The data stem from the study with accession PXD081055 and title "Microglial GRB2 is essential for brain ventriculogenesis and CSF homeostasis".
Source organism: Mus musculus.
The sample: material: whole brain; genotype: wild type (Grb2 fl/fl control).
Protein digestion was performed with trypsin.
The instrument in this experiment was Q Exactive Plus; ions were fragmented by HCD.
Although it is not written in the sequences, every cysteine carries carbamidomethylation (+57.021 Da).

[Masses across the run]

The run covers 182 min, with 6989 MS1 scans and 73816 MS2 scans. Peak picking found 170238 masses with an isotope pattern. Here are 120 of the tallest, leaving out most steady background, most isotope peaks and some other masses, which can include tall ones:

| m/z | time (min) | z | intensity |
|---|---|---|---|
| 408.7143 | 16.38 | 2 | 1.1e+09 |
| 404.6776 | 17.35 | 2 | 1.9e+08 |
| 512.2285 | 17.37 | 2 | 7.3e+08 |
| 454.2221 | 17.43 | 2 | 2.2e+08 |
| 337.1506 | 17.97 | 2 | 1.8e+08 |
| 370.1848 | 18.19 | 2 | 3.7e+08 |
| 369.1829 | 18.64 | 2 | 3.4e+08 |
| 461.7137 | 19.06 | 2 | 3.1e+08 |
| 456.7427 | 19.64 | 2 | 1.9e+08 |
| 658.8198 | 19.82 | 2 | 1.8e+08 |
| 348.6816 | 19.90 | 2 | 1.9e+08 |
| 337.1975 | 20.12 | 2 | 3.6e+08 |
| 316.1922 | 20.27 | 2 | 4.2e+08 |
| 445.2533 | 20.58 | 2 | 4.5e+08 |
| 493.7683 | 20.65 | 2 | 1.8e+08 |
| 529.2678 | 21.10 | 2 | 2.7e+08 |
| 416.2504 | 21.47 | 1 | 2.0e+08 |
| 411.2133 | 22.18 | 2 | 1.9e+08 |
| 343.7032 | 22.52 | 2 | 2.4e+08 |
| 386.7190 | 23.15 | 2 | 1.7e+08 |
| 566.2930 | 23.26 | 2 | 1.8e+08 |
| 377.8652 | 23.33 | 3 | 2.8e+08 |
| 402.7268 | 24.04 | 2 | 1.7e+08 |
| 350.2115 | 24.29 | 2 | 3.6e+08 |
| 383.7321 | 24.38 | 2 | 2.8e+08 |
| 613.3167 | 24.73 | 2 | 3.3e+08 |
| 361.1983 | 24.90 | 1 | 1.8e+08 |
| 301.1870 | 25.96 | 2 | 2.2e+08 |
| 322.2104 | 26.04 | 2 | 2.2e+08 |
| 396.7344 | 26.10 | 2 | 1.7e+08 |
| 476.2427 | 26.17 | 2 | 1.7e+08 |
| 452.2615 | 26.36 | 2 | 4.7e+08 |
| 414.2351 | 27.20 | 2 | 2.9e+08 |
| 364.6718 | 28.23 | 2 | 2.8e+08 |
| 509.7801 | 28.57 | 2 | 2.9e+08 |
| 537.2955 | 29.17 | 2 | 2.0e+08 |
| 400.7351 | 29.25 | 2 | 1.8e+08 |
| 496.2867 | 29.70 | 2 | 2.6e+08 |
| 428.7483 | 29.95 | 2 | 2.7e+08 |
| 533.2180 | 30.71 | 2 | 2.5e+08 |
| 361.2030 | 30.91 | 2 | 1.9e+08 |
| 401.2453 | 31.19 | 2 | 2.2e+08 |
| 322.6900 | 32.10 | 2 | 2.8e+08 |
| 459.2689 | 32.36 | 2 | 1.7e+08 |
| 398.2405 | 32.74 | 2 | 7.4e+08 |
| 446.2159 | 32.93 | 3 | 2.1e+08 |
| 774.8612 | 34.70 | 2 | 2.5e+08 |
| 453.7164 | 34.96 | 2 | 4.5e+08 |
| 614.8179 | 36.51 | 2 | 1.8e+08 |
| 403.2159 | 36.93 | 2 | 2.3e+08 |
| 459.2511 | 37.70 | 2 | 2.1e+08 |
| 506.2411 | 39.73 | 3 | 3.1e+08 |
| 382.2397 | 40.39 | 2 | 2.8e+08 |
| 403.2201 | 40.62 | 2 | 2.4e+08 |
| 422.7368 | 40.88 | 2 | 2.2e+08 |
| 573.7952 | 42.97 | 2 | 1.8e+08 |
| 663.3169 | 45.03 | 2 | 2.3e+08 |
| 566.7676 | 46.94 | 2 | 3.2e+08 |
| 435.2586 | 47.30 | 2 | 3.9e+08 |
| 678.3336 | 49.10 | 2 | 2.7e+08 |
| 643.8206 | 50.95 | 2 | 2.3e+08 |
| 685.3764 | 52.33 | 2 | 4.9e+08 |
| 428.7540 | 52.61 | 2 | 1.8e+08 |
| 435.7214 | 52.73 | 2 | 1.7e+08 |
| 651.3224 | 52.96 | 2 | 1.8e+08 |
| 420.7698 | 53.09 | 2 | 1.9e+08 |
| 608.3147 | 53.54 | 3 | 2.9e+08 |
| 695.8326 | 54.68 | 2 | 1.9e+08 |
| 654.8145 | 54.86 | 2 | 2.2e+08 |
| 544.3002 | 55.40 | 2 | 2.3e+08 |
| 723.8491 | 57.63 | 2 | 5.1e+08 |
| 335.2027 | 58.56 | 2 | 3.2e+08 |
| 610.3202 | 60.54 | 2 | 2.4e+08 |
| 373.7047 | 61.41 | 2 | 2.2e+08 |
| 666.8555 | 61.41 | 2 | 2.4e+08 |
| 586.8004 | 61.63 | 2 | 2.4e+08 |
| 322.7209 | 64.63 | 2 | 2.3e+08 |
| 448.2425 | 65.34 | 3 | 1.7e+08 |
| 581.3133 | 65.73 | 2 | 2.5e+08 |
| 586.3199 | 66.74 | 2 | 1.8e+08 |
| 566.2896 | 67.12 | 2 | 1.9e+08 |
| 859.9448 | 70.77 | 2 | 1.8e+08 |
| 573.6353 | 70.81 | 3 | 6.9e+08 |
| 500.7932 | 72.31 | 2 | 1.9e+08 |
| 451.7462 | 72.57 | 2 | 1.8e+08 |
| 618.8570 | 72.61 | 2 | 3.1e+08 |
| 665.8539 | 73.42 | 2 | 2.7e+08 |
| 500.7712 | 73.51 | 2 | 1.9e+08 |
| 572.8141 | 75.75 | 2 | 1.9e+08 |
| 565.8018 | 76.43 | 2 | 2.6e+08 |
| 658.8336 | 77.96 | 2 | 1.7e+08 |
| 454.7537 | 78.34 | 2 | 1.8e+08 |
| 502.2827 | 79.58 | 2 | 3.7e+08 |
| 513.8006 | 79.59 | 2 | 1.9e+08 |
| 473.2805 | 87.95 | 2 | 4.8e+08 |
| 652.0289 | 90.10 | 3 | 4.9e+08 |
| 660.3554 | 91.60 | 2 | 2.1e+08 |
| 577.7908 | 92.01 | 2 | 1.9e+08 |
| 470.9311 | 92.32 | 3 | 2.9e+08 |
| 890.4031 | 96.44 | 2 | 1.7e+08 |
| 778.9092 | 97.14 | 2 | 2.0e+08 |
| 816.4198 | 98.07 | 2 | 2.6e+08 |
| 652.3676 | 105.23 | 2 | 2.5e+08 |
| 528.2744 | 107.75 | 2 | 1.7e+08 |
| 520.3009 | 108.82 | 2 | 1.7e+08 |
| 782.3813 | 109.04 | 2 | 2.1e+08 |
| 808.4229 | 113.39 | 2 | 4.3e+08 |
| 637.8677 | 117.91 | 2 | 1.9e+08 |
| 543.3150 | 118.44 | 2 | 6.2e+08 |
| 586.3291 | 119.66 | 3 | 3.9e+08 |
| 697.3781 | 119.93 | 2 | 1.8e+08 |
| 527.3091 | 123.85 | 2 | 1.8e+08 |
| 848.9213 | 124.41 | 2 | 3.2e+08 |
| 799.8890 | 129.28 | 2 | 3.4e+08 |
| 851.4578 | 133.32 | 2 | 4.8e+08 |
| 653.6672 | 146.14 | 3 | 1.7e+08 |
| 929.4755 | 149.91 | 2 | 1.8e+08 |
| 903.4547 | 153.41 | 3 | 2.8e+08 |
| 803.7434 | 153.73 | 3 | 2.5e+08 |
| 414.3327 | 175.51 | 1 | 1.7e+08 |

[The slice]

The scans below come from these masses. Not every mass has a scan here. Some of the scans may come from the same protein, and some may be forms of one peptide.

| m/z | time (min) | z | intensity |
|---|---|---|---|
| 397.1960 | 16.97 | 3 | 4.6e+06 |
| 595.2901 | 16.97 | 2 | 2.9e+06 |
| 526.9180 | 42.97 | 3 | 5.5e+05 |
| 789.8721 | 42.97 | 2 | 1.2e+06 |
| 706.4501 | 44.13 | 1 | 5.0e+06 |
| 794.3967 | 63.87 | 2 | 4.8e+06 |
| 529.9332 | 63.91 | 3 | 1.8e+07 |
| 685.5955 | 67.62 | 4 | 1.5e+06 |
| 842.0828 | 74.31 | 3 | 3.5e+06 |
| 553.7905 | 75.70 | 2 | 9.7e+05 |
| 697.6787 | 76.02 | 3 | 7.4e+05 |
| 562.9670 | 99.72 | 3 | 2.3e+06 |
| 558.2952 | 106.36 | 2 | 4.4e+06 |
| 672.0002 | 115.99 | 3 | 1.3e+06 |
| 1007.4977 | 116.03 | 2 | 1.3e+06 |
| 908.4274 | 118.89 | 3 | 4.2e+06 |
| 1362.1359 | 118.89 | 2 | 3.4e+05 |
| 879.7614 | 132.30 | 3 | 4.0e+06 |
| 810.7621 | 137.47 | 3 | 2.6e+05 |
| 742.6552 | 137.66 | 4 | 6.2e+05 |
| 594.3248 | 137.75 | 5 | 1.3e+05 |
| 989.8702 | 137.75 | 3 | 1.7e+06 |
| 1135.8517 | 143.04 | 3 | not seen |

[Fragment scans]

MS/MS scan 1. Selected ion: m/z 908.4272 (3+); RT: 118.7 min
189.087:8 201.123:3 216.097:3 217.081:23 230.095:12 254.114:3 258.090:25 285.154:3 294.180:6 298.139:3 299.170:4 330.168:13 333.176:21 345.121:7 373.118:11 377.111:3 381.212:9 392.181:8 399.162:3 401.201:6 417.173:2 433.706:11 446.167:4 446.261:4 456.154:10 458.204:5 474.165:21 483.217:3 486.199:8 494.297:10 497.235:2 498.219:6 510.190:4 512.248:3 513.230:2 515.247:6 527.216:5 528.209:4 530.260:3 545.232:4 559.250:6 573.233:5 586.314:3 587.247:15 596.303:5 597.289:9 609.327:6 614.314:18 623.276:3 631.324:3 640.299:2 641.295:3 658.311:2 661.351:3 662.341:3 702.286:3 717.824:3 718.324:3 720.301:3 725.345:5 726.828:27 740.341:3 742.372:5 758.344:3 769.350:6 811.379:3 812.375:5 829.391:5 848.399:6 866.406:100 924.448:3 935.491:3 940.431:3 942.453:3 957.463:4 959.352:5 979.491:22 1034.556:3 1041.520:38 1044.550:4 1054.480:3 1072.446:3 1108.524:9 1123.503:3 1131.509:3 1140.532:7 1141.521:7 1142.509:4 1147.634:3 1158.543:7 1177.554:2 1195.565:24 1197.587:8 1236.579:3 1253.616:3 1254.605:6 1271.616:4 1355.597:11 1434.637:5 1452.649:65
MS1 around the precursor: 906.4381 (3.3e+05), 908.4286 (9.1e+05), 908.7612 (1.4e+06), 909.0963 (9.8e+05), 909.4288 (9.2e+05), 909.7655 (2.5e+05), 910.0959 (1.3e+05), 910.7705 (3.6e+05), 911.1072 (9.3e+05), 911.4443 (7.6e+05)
Rank 1: SEIANVQSGANSLPCSELPCDLSFK [confident]
Protein: Reticulon-4 (Rtn4, Q99P72)
Peak annotations: 866.406 = y7 | 1452.649 = y12 | 726.828 = y12++ | 258.090 = int. PC | 1195.565 = y10 | 217.081 = b2 | 979.491 = y8 | 474.165 = int. PCSE | 614.314 = b6 | 587.247 = int. PCSEL | 330.168 = b3 | 230.095 = int. PC-CO | 373.118 = int. PCD | 433.706 = y7++ | 1355.597 = y11 | 494.297 = y4 | 597.289 = b6-NH3 | 1108.524 = y9 | 381.212 = y3 | 189.087 = a2 | 486.199 = int. LPCD | 1158.543 = b12 | 1140.532 = b12-H2O | 345.121 = int. PCS | 1141.521 = b12-NH3 | 498.219 = b5-NH3 | 515.247 = b5 | 769.350 = y6 | 294.180 = y2 | 1254.605 = b13-NH3 | 401.201 = b4 | 609.327 = y5 | 848.399 = y7-H2O | 596.303 = b6-H2O | 742.372 = b7 | 725.345 = b7-NH3 | 812.375 = b8-NH3 | 573.233 = int. PCDLS | 458.204 = int. SLPC | 1434.637 = y12-H2O | 957.463 = b10 | 299.170 = int. IAN | 1271.616 = b13 | 940.431 = b10-NH3 | 377.111 = int. CSE | 1253.616 = b13-H2O | 718.324 = y12-H2O++ isotope | 717.824 = y12-H2O++ | 285.154 = int. ANV | 201.123 = int. SL | 1054.480 = b11-NH3 | 216.097 = int. QS | 720.301 = int. PCDLSF | 1177.554 = y10-H2O | 497.235 = b5-H2O

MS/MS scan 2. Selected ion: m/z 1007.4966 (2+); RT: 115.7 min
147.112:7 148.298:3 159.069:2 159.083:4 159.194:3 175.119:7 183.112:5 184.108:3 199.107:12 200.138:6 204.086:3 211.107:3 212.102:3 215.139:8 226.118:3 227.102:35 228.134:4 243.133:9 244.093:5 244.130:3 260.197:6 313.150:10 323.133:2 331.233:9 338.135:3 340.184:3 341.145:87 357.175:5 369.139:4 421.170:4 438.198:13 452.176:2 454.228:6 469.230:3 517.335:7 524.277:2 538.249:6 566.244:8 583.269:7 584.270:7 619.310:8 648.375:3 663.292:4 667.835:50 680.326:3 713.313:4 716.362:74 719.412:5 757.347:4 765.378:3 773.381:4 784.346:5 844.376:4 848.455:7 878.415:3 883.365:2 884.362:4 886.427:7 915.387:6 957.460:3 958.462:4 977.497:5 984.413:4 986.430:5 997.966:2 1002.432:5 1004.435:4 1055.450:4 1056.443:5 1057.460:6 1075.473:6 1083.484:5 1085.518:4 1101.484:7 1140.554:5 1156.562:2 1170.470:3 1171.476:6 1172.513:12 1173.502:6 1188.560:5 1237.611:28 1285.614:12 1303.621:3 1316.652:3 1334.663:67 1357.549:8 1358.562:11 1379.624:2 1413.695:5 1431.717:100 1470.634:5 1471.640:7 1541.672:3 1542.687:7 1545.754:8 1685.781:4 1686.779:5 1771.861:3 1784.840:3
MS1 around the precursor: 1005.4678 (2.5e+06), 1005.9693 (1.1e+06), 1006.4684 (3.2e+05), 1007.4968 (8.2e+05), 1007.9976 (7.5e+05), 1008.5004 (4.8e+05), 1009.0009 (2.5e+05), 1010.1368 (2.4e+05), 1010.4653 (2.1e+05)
Rank 1: LEPENPPPYEEAMSVALK [confident]
Protein: Reticulon-4 (Rtn4, Q99P72)
Peak annotations: 1431.717 = y13 | 341.145 = int. PEN | 716.362 = y13++ | 1334.663 = y12 | 667.835 = y12++ | 227.102 = int. EP | 1237.611 = y11 | 438.198 = int. PENP | 199.107 = int. EP-CO | 331.233 = y3 | 243.133 = b2 | 1545.754 = y14 | 619.310 = y11++ | 215.139 = a2 | 566.244 = b5-NH3 | 848.455 = y8 | 584.270 = int. PPPYE | 886.427 = y16++ | 147.112 = y1 | 517.335 = y5 | 583.269 = b5 | 260.197 = y2 | 1413.695 = y13-H2O | 244.093 = int. EN | 719.412 = y7 | 977.497 = y9 | 1140.554 = y10 | 713.313 = int. PPPYEE | 773.381 = y14++ | 663.292 = b6-NH3 | 340.184 = b3 | 212.102 = int. NP | 469.230 = b4 | 184.108 = int. NP-CO | 1316.652 = y12-H2O | 680.326 = b6 | 648.375 = y6 | 1771.861 = y16 | 323.133 = int. PEN-H2O

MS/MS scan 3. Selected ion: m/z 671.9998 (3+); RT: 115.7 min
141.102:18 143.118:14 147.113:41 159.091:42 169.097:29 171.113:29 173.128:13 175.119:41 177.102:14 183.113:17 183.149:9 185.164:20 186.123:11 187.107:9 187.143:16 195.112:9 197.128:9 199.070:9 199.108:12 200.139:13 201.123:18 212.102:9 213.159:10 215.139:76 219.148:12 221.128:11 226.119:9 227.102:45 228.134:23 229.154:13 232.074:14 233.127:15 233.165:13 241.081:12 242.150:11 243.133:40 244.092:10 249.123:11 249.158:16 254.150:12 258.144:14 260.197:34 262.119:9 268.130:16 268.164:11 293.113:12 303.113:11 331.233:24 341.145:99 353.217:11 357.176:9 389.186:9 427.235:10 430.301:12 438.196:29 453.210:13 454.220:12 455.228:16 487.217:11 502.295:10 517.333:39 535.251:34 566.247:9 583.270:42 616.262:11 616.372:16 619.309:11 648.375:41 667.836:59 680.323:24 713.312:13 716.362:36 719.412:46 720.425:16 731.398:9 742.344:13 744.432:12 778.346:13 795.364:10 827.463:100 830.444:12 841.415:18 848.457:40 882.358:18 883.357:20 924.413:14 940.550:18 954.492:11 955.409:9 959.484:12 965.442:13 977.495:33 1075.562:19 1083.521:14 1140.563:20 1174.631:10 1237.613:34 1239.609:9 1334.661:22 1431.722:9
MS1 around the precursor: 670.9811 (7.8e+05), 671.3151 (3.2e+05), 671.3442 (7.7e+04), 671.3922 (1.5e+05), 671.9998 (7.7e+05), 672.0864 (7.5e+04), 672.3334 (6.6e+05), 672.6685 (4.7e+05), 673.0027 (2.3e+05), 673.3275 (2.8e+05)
The same neutral mass as scan 2, in a different charge state and at about the same time. The peaks in common include scan 2's y9, y10, y11, y11++, y12, y12++, y13 and y13++.
Rank 1: LEPENPPPYEEAMSVALK [confident]
Protein: Reticulon-4 (Rtn4, Q99P72)
Peak annotations: 341.145 = int. PEN | 215.139 = a2 | 667.836 = y12++ | 719.412 = y7 | 583.270 = b5 | 147.113 = y1 | 648.375 = y6 | 848.457 = y8 | 243.133 = b2 | 517.333 = y5 | 716.362 = y13++ | 535.251 = int. PENPP | 260.197 = y2 | 1237.613 = y11 | 977.495 = y9 | 438.196 = int. PENP | 680.323 = b6 | 331.233 = y3 | 1334.661 = y12 | 1140.563 = y10 | 455.228 = int. PPPY | 258.144 = int. SVA | 713.312 = int. PPPYEE | 959.484 = y9-H2O | 430.301 = y4 | 830.444 = y8-H2O | 616.262 = int. PPYEE | 619.309 = y11++ | 487.217 = int. PPYE | 1431.722 = y13 | 389.186 = int. AMSV | 566.247 = b5-NH3

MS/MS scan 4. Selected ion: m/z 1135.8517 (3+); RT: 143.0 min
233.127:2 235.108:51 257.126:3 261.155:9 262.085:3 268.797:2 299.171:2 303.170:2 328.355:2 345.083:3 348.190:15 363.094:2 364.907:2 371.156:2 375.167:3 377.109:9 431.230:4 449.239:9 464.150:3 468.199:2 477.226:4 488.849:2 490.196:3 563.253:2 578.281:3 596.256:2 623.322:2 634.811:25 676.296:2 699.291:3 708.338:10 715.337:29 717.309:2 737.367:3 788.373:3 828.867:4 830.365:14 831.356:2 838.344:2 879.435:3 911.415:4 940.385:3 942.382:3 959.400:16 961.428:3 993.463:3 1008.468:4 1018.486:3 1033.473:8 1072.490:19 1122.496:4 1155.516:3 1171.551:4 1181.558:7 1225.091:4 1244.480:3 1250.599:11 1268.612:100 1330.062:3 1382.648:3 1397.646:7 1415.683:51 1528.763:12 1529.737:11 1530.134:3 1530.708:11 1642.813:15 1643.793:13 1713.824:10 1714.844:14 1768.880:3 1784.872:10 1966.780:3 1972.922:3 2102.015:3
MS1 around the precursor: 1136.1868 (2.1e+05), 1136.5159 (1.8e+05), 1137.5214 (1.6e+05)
Rank 1: AYITCDSFSSATESTAANIFPVLEDHTSENK [confident]
Protein: Reticulon-4 (Rtn4, Q99P72)
Peak annotations: 1268.612 = y11 | 235.108 = b2 | 1415.683 = y12 | 715.337 = y6 | 634.811 = y11++ | 1072.490 = y9 | 959.400 = y8 | 348.190 = b3 | 1642.813 = y14 | 830.365 = y7 | 1528.763 = y13 | 1250.599 = y11-H2O | 1784.872 = y16 | 708.338 = y12++ | 1713.824 = y15 | 377.109 = int. TCD | 449.239 = b4 | 261.155 = y2 | 1397.646 = y12-H2O | 477.226 = y4 | 1171.551 = y10 | 431.230 = b4-H2O | 2102.015 = y19 | 1972.922 = y18 | 262.085 = int. TC | 490.196 = int. ITCD | 578.281 = y5 | 257.126 = int. AAN | 345.083 = int. CDS-H2O | 940.385 = b8-H2O | 942.382 = y8-NH3 | 375.167 = int. ITC | 299.171 = int. ANI | 363.094 = int. CDS

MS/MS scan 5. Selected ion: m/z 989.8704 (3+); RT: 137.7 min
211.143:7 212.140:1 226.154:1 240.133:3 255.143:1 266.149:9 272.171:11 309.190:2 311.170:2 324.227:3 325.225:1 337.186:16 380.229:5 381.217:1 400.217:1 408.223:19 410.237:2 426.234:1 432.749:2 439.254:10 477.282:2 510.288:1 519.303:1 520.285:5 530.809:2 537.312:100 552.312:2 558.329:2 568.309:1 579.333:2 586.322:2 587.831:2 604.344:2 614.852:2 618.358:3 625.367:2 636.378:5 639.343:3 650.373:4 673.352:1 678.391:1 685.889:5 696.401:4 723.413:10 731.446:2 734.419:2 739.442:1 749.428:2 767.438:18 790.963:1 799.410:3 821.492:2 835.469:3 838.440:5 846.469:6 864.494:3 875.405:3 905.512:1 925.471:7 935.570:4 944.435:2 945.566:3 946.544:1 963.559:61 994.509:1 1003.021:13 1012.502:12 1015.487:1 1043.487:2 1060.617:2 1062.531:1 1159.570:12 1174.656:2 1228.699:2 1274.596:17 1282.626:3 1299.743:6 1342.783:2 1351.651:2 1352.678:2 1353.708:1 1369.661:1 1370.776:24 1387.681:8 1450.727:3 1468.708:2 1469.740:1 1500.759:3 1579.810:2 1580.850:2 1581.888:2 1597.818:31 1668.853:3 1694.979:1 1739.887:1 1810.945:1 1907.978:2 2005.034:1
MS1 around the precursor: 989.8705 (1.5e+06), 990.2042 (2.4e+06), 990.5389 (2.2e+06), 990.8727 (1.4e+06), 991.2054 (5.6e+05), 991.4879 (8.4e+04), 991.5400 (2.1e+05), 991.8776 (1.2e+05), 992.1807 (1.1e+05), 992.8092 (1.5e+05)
Rank 1: KPAAGLSAAPVPPAAAPLLDFSSDSVPPAPR [confident]
Protein: Reticulon-4 (Rtn4, Q99P72)
Peak annotations: 537.312 = y5 | 963.559 = b11 | 1597.818 = y15 | 1370.776 = b16 | 408.223 = b5-NH3 | 767.438 = b9 | 1274.596 = y12 | 337.186 = int. PPAA | 1003.021 = y20++ | 1012.502 = y10 | 1159.570 = y11 | 272.171 = y2 | 439.254 = int. PLLD | 723.413 = y7 | 266.149 = int. PPA | 1387.681 = y13 | 925.471 = y9 | 211.143 = int. PL | 1299.743 = b15 | 685.889 = b16++ | 838.440 = y8 | 636.378 = y6 | 520.285 = y5-NH3 | 935.570 = a11 | 696.401 = b8 | 650.373 = b15++ | 864.494 = b10 | 1668.853 = y16 | 799.410 = y15++ | 240.133 = int. PAA | 324.227 = int. PLL | 1500.759 = y14 | 1907.978 = y19 | 1228.699 = b14 | 530.809 = b12++ | 1342.783 = a16 | 410.237 = int. PAAGL | 734.419 = b17++ | 311.170 = int. PAAA | 586.322 = int. PLLDF | 614.852 = b14++ | 432.749 = b10++ | 625.367 = b7 | 1060.617 = b12 | 749.428 = b9-H2O | 579.333 = b13++ | 1579.810 = y15-H2O | 790.963 = b18++ | 226.154 = b2 | 1739.887 = y17 | 1369.661 = y13-H2O | 673.352 = int. PLLDFS | 255.143 = y2-NH3 | 739.442 = a9 | 2005.034 = y20 | 678.391 = b8-H2O

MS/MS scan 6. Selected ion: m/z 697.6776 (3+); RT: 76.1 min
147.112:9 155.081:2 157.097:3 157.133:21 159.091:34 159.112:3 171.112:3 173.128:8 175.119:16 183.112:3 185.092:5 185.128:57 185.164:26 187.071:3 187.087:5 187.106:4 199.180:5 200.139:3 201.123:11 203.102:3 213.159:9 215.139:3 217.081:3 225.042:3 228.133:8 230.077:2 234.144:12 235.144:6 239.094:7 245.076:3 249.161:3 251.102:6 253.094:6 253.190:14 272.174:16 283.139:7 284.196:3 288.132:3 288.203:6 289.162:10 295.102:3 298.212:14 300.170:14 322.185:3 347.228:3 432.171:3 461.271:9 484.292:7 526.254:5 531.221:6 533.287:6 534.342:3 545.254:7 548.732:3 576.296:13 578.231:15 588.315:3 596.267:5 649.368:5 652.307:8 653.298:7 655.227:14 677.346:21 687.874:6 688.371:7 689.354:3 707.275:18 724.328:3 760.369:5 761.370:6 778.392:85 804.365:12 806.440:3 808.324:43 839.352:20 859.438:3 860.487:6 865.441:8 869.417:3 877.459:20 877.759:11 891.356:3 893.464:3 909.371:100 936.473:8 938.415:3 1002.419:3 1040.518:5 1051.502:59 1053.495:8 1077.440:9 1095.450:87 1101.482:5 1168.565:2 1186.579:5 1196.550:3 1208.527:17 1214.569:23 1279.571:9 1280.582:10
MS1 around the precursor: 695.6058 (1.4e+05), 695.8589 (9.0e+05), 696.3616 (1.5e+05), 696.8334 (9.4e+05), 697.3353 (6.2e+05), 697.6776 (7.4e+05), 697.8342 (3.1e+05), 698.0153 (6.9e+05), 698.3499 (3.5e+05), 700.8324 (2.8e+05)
Rank 1: LVAIHDSEADYVTTDNLSK [confident]
Protein: Reticulon-4 (Rtn4, Q99P72)
Peak annotations: 778.392 = y7 | 1051.502 = b10 | 185.164 = a2 | 1214.569 = b11 | 677.346 = y6 | 877.459 = y8 | 576.296 = y5 | 234.144 = y2 | 213.159 = b2 | 147.112 = y1 | 461.271 = y4 | 936.473 = b9 | 865.441 = b8 | 761.370 = y7-NH3 | 526.254 = b10++ | 1040.518 = y9 | 649.368 = b6 | 432.171 = int. TTDN | 284.196 = b3 | 322.185 = int. AIH | 534.342 = b5 | 347.228 = y3 | 1196.550 = b11-H2O

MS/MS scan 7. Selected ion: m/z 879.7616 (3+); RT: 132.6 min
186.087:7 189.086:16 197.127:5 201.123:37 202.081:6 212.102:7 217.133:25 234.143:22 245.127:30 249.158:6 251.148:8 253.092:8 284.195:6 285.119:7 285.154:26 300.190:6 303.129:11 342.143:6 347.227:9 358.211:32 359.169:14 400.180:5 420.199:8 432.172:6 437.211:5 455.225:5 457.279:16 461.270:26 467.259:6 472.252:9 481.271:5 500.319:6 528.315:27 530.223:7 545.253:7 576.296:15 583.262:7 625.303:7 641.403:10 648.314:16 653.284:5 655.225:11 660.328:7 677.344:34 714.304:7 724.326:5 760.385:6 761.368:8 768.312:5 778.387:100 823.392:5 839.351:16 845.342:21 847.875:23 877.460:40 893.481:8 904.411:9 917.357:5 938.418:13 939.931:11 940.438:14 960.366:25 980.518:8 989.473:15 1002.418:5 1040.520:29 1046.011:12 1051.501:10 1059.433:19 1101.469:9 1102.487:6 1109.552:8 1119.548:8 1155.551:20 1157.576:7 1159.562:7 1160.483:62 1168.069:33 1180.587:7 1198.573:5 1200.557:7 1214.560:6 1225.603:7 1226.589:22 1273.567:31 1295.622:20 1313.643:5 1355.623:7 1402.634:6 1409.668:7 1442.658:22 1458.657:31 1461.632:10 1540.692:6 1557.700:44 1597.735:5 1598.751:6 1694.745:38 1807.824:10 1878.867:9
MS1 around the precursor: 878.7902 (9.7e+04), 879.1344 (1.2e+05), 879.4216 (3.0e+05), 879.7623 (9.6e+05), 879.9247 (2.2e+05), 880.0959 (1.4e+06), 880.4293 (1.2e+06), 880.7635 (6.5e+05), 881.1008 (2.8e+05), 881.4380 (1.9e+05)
Relative to scan 6, the neutral mass is about 546.25 Da heavier. The peaks in common include scan 6's y2, y3, y4, y5, y6, y7, y8 and y9. Moved by the same mass: that scan's b10 to 1597.735 (b15 here).
Rank 1: TSNPFLVAIHDSEADYVTTDNLSK [confident]
Protein: Reticulon-4 (Rtn4, Q99P72)
Peak annotations: 778.387 = y7 | 1557.700 = y14 | 877.460 = y8 | 1694.745 = y15 | 201.123 = int. VT | 677.344 = y6 | 1168.069 = y21++ | 358.211 = int. PFL | 245.127 = int. PF | 1040.520 = y9 | 528.315 = int. PFLVA | 461.270 = y4 | 217.133 = int. PF-CO | 847.875 = y15++ | 234.143 = y2 | 1442.658 = y13 | 1226.589 = y11 | 1155.551 = y10 | 189.086 = b2 | 457.279 = int. PFLV | 576.296 = y5 | 989.473 = y18++ | 359.169 = int. NPF | 940.438 = y17++ isotope | 1046.011 = y19++ | 939.931 = y17++ | 303.129 = b3 | 641.403 = int. PFLVAI | 1807.824 = y16 | 904.411 = y16++ | 1878.867 = y17 | 347.227 = y3 | 472.252 = int. NPFL | 253.092 = int. HD | 1119.548 = y20++ | 251.148 = int. IH | 761.368 = y7-NH3 | 285.119 = b3-H2O | 1355.623 = y12 | 1159.562 = y21-NH3++ | 530.223 = b5-NH3 | 212.102 = int. NP | 660.328 = b6 | 432.172 = int. TTDN | 284.195 = int. LVA | 760.385 = y7-H2O | 1598.751 = b15 isotope | 202.081 = int. SN | 1597.735 = b15 | 437.211 = int. AIHD | 400.180 = b4

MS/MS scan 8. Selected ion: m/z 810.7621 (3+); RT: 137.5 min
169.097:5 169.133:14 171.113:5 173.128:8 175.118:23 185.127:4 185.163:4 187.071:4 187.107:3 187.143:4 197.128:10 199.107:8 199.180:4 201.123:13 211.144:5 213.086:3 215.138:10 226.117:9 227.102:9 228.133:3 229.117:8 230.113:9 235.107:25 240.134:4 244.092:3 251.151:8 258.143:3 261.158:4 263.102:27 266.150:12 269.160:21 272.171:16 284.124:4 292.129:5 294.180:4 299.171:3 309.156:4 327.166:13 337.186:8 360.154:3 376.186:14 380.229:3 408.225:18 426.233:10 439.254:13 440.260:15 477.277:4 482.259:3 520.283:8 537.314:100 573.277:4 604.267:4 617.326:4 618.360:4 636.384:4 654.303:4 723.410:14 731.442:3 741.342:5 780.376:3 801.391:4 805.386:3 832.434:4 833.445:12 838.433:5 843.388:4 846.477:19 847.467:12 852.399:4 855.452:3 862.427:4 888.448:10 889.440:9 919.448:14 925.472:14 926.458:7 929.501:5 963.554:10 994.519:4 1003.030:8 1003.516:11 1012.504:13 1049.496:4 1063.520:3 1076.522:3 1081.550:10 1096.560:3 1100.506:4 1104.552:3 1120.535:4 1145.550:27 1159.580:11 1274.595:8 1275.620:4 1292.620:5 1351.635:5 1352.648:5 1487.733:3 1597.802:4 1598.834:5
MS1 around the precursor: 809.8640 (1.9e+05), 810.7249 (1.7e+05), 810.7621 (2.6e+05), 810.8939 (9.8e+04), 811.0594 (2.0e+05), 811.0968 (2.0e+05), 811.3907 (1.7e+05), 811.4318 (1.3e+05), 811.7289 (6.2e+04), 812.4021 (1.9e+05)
Compared with scan 5, this peptide measures about 537.32 Da lighter. Recurring here: that scan's y7, y8, y9, y10, y11, y12, y15 and y20++. Shifted by that mass: scan 5's b9 to 230.113 (b3 here), b10 to 327.166 (b4 here), b11 to 426.233 (b5 here), b16 to 833.445 (b10 here).
Rank 1: SAAPVPPAAAPLLDFSSDSVPPAPR [confident]
Protein: Reticulon-4 (Rtn4, Q99P72)
Peak annotations: 537.314 = y5 | 175.118 = y1 | 269.160 = y5++ | 408.225 = b5-H2O | 272.171 = y2 | 440.260 = y4 | 376.186 = int. LDF | 723.410 = y7 | 925.472 = y9 | 327.166 = b4 | 439.254 = int. PLLD | 1012.504 = y10 | 266.150 = int. PPA | 833.445 = b10 | 1159.580 = y11 | 426.233 = b5 | 230.113 = b3 | 337.186 = int. PPAA | 1274.595 = y12 | 520.283 = y5-NH3 | 1003.030 = y20++ | 838.433 = y8 | 1597.802 = y15 | 240.134 = int. AAP | 309.156 = b4-H2O | 994.519 = y20-NH3++ | 636.384 = y6 | 294.180 = int. PVP | 299.171 = a4

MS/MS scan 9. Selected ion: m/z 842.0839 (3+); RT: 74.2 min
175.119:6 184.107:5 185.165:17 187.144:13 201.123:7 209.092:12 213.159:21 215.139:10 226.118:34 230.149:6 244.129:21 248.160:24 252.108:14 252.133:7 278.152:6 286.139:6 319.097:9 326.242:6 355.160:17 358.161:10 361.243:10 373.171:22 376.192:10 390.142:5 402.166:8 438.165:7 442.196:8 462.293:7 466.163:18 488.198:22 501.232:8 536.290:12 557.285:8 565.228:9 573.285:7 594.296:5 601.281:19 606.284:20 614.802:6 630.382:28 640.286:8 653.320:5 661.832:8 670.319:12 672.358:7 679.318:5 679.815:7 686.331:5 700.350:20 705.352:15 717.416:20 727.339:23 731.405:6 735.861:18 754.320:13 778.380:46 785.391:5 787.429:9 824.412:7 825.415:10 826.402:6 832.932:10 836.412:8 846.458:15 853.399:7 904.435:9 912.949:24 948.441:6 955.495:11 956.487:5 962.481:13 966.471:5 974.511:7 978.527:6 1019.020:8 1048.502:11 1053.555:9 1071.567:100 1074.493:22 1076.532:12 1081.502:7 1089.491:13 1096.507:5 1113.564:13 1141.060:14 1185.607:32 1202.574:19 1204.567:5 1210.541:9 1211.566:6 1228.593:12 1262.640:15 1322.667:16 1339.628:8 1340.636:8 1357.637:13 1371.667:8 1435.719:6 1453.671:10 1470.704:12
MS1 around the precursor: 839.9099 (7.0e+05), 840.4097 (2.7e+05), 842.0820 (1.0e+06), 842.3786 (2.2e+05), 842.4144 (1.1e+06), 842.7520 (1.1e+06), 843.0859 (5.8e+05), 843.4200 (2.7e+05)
Rank 1: DKEDLVCSAALHNPQESPATLTK [confident]
Protein: Reticulon-4 (Rtn4, Q99P72)
Peak annotations: 1071.567 = y10 | 226.118 = b2-H2O | 1185.607 = y11 | 630.382 = y6 | 912.949 = y17++ | 248.160 = y2 | 727.339 = b13++ | 373.171 = b3 | 488.198 = b4 | 213.159 = int. LV | 244.129 = b2 | 717.416 = y7 | 700.350 = b6 | 1202.574 = b11 | 601.281 = b5 | 355.160 = b3-H2O | 185.165 = int. LV-CO | 1322.667 = y12 | 846.458 = y8 | 252.108 = int. HN | 1141.060 = y21++ | 1089.491 = b10 | 962.481 = y18++ | 187.144 = int. TL-CO | 536.290 = y10++ | 670.319 = b12++ | 1076.532 = y20++ | 215.139 = int. TL | 361.243 = y3 | 832.932 = y16++ | 358.161 = int. EDL | 1453.671 = b13 | 1053.555 = y10-H2O | 1340.636 = b12 isotope | 661.832 = y12++ | 836.412 = precursor-NH3+++ | 1339.628 = b12 | 1019.020 = y19++ | 462.293 = y4 | 573.285 = a5 | 672.358 = a6 | 824.412 = y16-NH3++ | 974.511 = y9 | 230.149 = y2-H2O | 653.320 = y12-NH3++ | 390.142 = int. CSAA

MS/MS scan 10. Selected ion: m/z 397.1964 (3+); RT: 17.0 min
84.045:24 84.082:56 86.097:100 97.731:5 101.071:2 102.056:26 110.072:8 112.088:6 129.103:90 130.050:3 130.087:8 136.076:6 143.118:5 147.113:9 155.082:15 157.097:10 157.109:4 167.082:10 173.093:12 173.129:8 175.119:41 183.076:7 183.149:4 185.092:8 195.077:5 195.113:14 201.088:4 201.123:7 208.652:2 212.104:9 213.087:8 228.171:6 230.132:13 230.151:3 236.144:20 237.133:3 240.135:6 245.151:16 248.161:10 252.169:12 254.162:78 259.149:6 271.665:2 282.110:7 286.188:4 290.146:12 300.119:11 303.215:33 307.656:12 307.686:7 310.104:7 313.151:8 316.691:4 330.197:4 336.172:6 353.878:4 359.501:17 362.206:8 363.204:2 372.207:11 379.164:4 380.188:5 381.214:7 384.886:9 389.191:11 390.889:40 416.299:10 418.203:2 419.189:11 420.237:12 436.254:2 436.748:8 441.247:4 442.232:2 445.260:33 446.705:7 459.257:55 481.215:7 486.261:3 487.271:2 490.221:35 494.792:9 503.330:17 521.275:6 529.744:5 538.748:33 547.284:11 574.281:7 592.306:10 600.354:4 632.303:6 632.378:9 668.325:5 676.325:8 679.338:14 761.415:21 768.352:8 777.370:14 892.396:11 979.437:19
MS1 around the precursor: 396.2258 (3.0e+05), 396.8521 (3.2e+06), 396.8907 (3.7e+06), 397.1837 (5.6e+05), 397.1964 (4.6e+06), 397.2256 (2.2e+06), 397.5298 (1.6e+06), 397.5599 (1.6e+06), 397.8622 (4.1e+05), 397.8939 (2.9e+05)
Rank 1: LPSDTEKEDR [confident]
Protein: Reticulon-4 (Rtn4, Q99P72)
Peak annotations: 86.097 = immonium L/I | 84.082 = immonium K-NH3 | 175.119 = y1 | 490.221 = y8++ | 538.748 = y9++ | 102.056 = immonium E | 84.045 = immonium E-H2O | 979.437 = y8 | 359.501 = y9+++ | 777.370 = y6 | 290.146 = y2 | 547.284 = y4 | 389.191 = y6++ | 419.189 = y3 | 892.396 = y7 | 300.119 = int. PSD | 676.325 = y5 | 481.215 = y8-H2O++ | 446.705 = y7++ | 282.110 = int. PSD-H2O | 112.088 = immonium R-NH3 | 380.188 = y6-H2O++ | 529.744 = y9-H2O++ | 183.149 = a2 | 157.109 = y1-H2O

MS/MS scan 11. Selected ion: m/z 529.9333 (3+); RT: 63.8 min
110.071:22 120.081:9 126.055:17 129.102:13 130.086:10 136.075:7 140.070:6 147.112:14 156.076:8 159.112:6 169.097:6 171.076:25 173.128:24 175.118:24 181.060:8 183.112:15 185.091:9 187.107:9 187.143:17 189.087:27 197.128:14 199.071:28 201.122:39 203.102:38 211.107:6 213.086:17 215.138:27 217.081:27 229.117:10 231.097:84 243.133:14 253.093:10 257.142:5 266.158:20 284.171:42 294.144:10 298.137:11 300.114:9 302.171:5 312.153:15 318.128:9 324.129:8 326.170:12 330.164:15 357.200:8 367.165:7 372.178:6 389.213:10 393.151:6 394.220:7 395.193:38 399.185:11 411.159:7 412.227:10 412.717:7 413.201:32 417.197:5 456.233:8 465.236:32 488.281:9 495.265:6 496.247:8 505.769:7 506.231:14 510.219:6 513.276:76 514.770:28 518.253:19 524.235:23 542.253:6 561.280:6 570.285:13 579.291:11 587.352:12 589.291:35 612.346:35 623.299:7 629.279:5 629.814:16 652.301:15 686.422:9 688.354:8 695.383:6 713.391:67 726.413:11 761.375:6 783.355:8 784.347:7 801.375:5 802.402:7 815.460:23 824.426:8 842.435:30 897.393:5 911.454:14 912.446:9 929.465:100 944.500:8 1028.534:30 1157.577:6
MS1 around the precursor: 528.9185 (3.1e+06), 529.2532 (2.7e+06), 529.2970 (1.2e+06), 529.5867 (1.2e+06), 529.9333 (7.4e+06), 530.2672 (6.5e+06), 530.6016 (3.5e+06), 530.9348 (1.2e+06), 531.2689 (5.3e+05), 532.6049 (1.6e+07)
Rank 1: ESLTEVSETVTQHK [confident]
Protein: Reticulon-4 (Rtn4, Q99P72)
Peak annotations: 929.465 = y8 | 231.097 = int. TE | 513.276 = y4 | 713.391 = y6 | 284.171 = y2 | 201.122 = int. SL | 203.102 = int. TE-CO | 612.346 = y5 | 465.236 = y8++ | 413.201 = b4-H2O | 842.435 = y7 | 1028.534 = y9 | 199.071 = b2-H2O | 514.770 = y9++ | 215.138 = int. LT | 189.087 = a2 | 217.081 = b2 | 173.128 = int. SL-CO | 110.071 = immonium H | 213.086 = int. TE-H2O | 187.143 = int. LT-CO | 629.814 = y11++ | 330.164 = b3 | 183.112 = int. SL-H2O | 312.153 = b3-H2O | 147.112 = y1 | 911.454 = y8-H2O | 197.128 = int. LT-H2O | 129.102 = y1-H2O | 570.285 = y10-H2O++ | 579.291 = y10++ | 130.086 = y1-NH3 | 229.117 = int. EV | 412.227 = y3 | 318.128 = int. SET | 187.107 = int. VS | 912.446 = y8-NH3 | 824.426 = y7-H2O | 496.247 = y4-NH3 | 357.200 = y6++ | 456.233 = y8-H2O++ | 412.717 = y7-H2O++ | 394.220 = y3-H2O | 505.769 = y9-H2O++ | 169.097 = int. VS-H2O | 695.383 = y6-H2O | 159.112 = int. VS-CO | 495.265 = y4-H2O | 211.107 = int. EV-H2O | 1157.577 = y10 | 257.142 = y4++ | 417.197 = int. TEVS | 302.171 = a3
Probably mixed in: DHASIQMNVAEVDR, 3+, precursor 528.92. Ions: 175.118 = y1 | 253.093 = b2 | 324.129 = b3 | 389.213 = y3 | 411.159 = b4 | 518.253 = y4 | 589.291 = y5 | 652.301 = b6 | 802.402 = y7

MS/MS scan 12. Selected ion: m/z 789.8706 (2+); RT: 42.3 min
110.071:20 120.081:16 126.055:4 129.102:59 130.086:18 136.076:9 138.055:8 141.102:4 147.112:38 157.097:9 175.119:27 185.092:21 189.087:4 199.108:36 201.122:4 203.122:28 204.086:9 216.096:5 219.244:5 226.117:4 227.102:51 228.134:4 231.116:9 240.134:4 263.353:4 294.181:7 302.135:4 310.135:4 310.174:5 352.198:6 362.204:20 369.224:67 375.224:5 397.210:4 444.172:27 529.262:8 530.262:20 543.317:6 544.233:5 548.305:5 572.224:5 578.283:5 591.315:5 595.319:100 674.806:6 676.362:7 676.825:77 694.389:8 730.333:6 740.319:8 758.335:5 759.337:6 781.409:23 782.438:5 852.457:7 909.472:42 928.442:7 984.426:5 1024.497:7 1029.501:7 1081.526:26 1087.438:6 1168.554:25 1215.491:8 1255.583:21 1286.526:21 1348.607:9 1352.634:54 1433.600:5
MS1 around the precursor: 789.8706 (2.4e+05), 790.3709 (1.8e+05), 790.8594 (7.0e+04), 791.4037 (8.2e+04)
Rank 1: PEPSSGDGASVPEPPR [probable]
Peak annotations: 595.319 = y5 | 676.825 = y14++ | 369.224 = y3 | 1352.634 = y14 | 227.102 = b2 | 909.472 = y9 | 199.108 = a2 | 444.172 = int. PSSGD | 175.119 = y1 | 1081.526 = y11 | 1168.554 = y12 | 1255.583 = y13 | 185.092 = int. PS | 157.097 = int. PS-CO | 694.389 = y6 | 1024.497 = y10 | 852.457 = y8 | 352.198 = y3-NH3 | 984.426 = b11 | 216.096 = int. GAS
Probably mixed in: MVGDFTHDQSVSQK, 2+, precursor 789.86. Ions: 147.112 = y1 | 231.116 = b2 | 362.204 = y3 | 548.305 = y5 | 676.362 = y6 | 928.442 = y8 | 1029.501 = y9 | 1348.607 = y12

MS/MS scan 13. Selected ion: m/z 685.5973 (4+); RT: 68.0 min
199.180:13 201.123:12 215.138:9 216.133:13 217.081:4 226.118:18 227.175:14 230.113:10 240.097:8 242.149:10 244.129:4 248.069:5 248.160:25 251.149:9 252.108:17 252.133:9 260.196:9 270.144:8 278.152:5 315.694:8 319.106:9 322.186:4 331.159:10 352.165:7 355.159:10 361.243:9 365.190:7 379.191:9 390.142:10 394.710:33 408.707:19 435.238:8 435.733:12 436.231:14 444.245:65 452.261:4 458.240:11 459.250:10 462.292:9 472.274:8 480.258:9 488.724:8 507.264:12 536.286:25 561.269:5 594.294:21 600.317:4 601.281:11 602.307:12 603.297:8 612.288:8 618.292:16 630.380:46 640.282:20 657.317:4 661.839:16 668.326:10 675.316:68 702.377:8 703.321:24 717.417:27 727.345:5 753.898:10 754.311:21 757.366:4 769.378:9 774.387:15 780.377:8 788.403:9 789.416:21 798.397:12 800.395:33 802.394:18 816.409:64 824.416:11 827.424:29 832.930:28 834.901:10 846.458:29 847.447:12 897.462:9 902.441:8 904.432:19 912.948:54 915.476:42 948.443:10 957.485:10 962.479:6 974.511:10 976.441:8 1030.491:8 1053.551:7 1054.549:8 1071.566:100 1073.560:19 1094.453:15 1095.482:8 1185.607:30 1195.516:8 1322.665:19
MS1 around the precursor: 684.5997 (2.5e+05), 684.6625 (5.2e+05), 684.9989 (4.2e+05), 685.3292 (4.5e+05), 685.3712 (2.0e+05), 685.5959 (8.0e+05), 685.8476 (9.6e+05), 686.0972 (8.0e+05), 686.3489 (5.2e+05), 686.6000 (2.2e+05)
Compared with scan 9, the neutral mass is about 215.13 Da heavier. The peaks in common include scan 9's y10, y10++, y11, y12, y12++, y16++, y17++ and y18++. Moved by the same mass, divided by the ion's charge: scan 9's b2 to 459.250 (b4 here), b4 to 703.321 (b6 here), b5 to 816.409 (b7 here), b6 to 915.476 (b8 here), b13++ to 834.901 (b15++ here).
Rank 1: SKDKEDLVCSAALHNPQESPATLTK [confident]
Protein: Reticulon-4 (Rtn4, Q99P72)
Peak annotations: 1071.566 = y10 | 816.409 = b7 | 912.948 = y17++ | 630.380 = y6 | 915.476 = b8 | 1185.607 = y11 | 846.458 = y8 | 832.930 = y16++ | 717.417 = y7 | 248.160 = y2 | 536.286 = y10++ | 703.321 = b6 | 789.416 = y15++ | 904.432 = y17-NH3++ | 1322.665 = y12 | 408.707 = b7++ | 226.118 = int. PQ | 252.108 = int. HN | 661.839 = y12++ | 436.231 = int. ALHN | 216.133 = b2 | 798.397 = b7-H2O | 458.240 = b8++ | 824.416 = y16-NH3++ | 230.113 = int. SAA | 753.898 = y14++ | 459.250 = b4 | 390.142 = int. CSAA | 834.901 = b15++ | 974.511 = y9 | 957.485 = y9-NH3 | 331.159 = b3 | 355.159 = int. PQE | 361.243 = y3 | 252.133 = int. PAT-H2O | 319.106 = int. CSA | 215.138 = int. TL | 462.292 = y4 | 251.149 = int. LH | 897.462 = b8-H2O | 315.694 = y6++ | 1054.549 = y10-H2O isotope | 270.144 = int. PAT | 1053.551 = y10-H2O | 365.190 = int. LHN | 352.165 = b6++ | 962.479 = y18++ | 248.069 = int. CS | 244.129 = int. KD | 322.186 = int. ALH | 217.081 = int. ES

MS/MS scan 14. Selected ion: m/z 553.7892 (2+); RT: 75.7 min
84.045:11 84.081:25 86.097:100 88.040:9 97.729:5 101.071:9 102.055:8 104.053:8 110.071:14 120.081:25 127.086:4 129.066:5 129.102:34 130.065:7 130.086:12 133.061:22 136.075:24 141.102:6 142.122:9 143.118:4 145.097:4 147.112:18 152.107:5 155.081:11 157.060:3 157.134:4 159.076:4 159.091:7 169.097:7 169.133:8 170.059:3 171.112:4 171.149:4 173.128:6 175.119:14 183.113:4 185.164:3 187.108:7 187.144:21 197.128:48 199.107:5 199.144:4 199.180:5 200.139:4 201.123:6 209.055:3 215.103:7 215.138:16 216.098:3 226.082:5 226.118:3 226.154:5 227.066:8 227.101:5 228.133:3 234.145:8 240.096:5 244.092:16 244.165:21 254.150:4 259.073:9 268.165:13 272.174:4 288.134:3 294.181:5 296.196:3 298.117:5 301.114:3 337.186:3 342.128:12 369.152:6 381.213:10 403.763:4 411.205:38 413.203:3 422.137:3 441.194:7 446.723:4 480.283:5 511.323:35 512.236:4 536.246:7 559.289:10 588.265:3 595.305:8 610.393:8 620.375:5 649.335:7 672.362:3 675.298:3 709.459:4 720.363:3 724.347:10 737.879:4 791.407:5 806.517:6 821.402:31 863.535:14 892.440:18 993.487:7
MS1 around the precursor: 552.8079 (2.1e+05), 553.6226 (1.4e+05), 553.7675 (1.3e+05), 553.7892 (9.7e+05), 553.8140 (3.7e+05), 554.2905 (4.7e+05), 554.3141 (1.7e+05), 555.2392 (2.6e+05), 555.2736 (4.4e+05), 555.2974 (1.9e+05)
Rank 1: LTAPEDVFSK [confident]
Protein: Nucleoporin 205 (Nup205, B9EJ54)
Peak annotations: 86.097 = immonium L/I | 197.128 = b2-H2O | 411.205 = y7++ | 129.102 = y1-H2O | 821.402 = y7 | 84.081 = immonium K-NH3 | 120.081 = immonium F | 187.144 = a2 | 147.112 = y1 | 892.440 = y8 | 215.138 = b2 | 268.165 = b3-H2O | 342.128 = int. PED | 130.086 = y1-NH3 | 84.045 = immonium E-H2O | 381.213 = y3 | 724.347 = y6 | 88.040 = immonium D | 102.055 = immonium E | 234.145 = y2 | 595.305 = y5 | 993.487 = y9 | 441.194 = int. PEDV | 480.283 = y4 | 446.723 = y8++ | 588.265 = int. PEDVF | 675.298 = int. PEDVFS

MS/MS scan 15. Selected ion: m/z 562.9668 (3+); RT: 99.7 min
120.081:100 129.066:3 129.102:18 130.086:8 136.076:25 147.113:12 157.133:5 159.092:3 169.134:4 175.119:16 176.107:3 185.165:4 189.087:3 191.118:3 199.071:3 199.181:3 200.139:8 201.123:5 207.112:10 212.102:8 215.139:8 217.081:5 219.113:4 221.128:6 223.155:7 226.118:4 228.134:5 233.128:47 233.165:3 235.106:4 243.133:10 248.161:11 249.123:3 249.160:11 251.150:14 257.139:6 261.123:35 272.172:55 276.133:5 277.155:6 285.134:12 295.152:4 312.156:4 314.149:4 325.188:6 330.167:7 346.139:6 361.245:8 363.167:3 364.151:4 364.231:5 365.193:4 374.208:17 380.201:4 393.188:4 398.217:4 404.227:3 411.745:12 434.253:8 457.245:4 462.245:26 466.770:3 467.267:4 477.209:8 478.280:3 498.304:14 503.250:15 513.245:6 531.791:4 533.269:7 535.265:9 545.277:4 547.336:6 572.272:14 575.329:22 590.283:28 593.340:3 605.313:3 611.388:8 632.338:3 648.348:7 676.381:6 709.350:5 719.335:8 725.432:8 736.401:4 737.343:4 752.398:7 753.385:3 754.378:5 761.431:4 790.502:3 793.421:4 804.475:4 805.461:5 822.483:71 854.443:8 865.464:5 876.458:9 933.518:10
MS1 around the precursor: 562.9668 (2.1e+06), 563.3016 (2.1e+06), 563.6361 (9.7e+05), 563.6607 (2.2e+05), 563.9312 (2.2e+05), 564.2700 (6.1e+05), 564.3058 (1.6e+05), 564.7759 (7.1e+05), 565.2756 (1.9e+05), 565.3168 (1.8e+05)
Rank 1: PYLESFQPNLHITK [confident]
Protein: Reticulon-4 (Rtn4, Q99P72)
Peak annotations: 120.081 = immonium F | 822.483 = y7 | 233.128 = a2 | 261.123 = b2 | 590.283 = b5 | 462.245 = int. PNLH | 136.076 = immonium Y | 575.329 = int. PNLHI | 129.102 = y1-H2O | 374.208 = b3 | 503.250 = b4 | 251.150 = int. LH | 498.304 = y4 | 572.272 = b5-H2O | 147.113 = y1 | 411.745 = y7++ | 249.160 = int. YL-CO | 248.161 = y2 | 207.112 = int. SF-CO | 243.133 = int. LE | 933.518 = y8-NH3 | 611.388 = y5 | 212.102 = int. PN | 130.086 = y1-NH3 | 725.432 = y6 | 200.139 = int. NL-CO | 719.335 = b6-H2O | 215.139 = int. IT | 361.245 = y3 | 330.167 = int. LES | 223.155 = int. LH-CO | 676.381 = int. PNLHIT | 325.188 = int. PNL | 346.139 = int. ESF-H2O | 277.155 = int. YL | 276.133 = int. FQ | 805.461 = y7-NH3 | 228.134 = int. NL | 217.081 = int. ES | 235.106 = int. SF | 804.475 = y7-H2O | 312.156 = int. LES-H2O | 226.118 = int. QP | 364.151 = int. ESF | 365.193 = int. NLH | 363.167 = int. SFQ | 189.087 = int. ES-CO | 466.770 = y8-H2O++ | 478.280 = int. NLHI | 199.071 = int. ES-H2O

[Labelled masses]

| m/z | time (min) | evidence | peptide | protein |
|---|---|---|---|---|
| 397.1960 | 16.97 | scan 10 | LPSDTEKEDR | Rtn4 |
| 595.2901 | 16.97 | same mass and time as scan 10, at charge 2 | LPSDTEKEDR | Rtn4 |
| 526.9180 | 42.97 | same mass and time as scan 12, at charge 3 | PEPSSGDGASVPEPPR | - |
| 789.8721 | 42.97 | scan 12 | PEPSSGDGASVPEPPR | - |
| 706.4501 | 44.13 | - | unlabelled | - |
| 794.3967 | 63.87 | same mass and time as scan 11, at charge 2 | ESLTEVSETVTQHK | Rtn4 |
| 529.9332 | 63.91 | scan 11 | ESLTEVSETVTQHK | Rtn4 |
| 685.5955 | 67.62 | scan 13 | SKDKEDLVCSAALHNPQESPATLTK | Rtn4 |
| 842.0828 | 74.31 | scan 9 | DKEDLVCSAALHNPQESPATLTK | Rtn4 |
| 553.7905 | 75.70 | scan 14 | LTAPEDVFSK | Nup205 |
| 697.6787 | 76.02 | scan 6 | LVAIHDSEADYVTTDNLSK | Rtn4 |
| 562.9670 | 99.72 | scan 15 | PYLESFQPNLHITK | Rtn4 |
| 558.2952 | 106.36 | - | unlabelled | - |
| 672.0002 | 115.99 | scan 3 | LEPENPPPYEEAMSVALK | Rtn4 |
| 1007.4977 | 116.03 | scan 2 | LEPENPPPYEEAMSVALK | Rtn4 |
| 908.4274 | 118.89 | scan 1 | SEIANVQSGANSLPCSELPCDLSFK | Rtn4 |
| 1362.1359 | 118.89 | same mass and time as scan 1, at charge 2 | SEIANVQSGANSLPCSELPCDLSFK | Rtn4 |
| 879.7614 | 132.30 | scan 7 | TSNPFLVAIHDSEADYVTTDNLSK | Rtn4 |
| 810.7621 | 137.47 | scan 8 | SAAPVPPAAAPLLDFSSDSVPPAPR | Rtn4 |
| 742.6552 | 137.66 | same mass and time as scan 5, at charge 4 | KPAAGLSAAPVPPAAAPLLDFSSDSVPPAPR | Rtn4 |
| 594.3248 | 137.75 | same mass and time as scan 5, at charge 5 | KPAAGLSAAPVPPAAAPLLDFSSDSVPPAPR | Rtn4 |
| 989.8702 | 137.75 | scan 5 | KPAAGLSAAPVPPAAAPLLDFSSDSVPPAPR | Rtn4 |
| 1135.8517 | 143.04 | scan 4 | AYITCDSFSSATESTAANIFPVLEDHTSENK | Rtn4 |

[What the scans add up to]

- Scans 1, 2, 3, 4, 5, 6, 7, 8, 9, 10, 11, 13 and 15: 12 peptides of Reticulon-4 (Rtn4, Q99P72). These scans cover residues 59-89, 311-335, 440-470, 492-515, 630-647, 747-760, 775-788, 870-894 and 951-960 of its 1162 residues.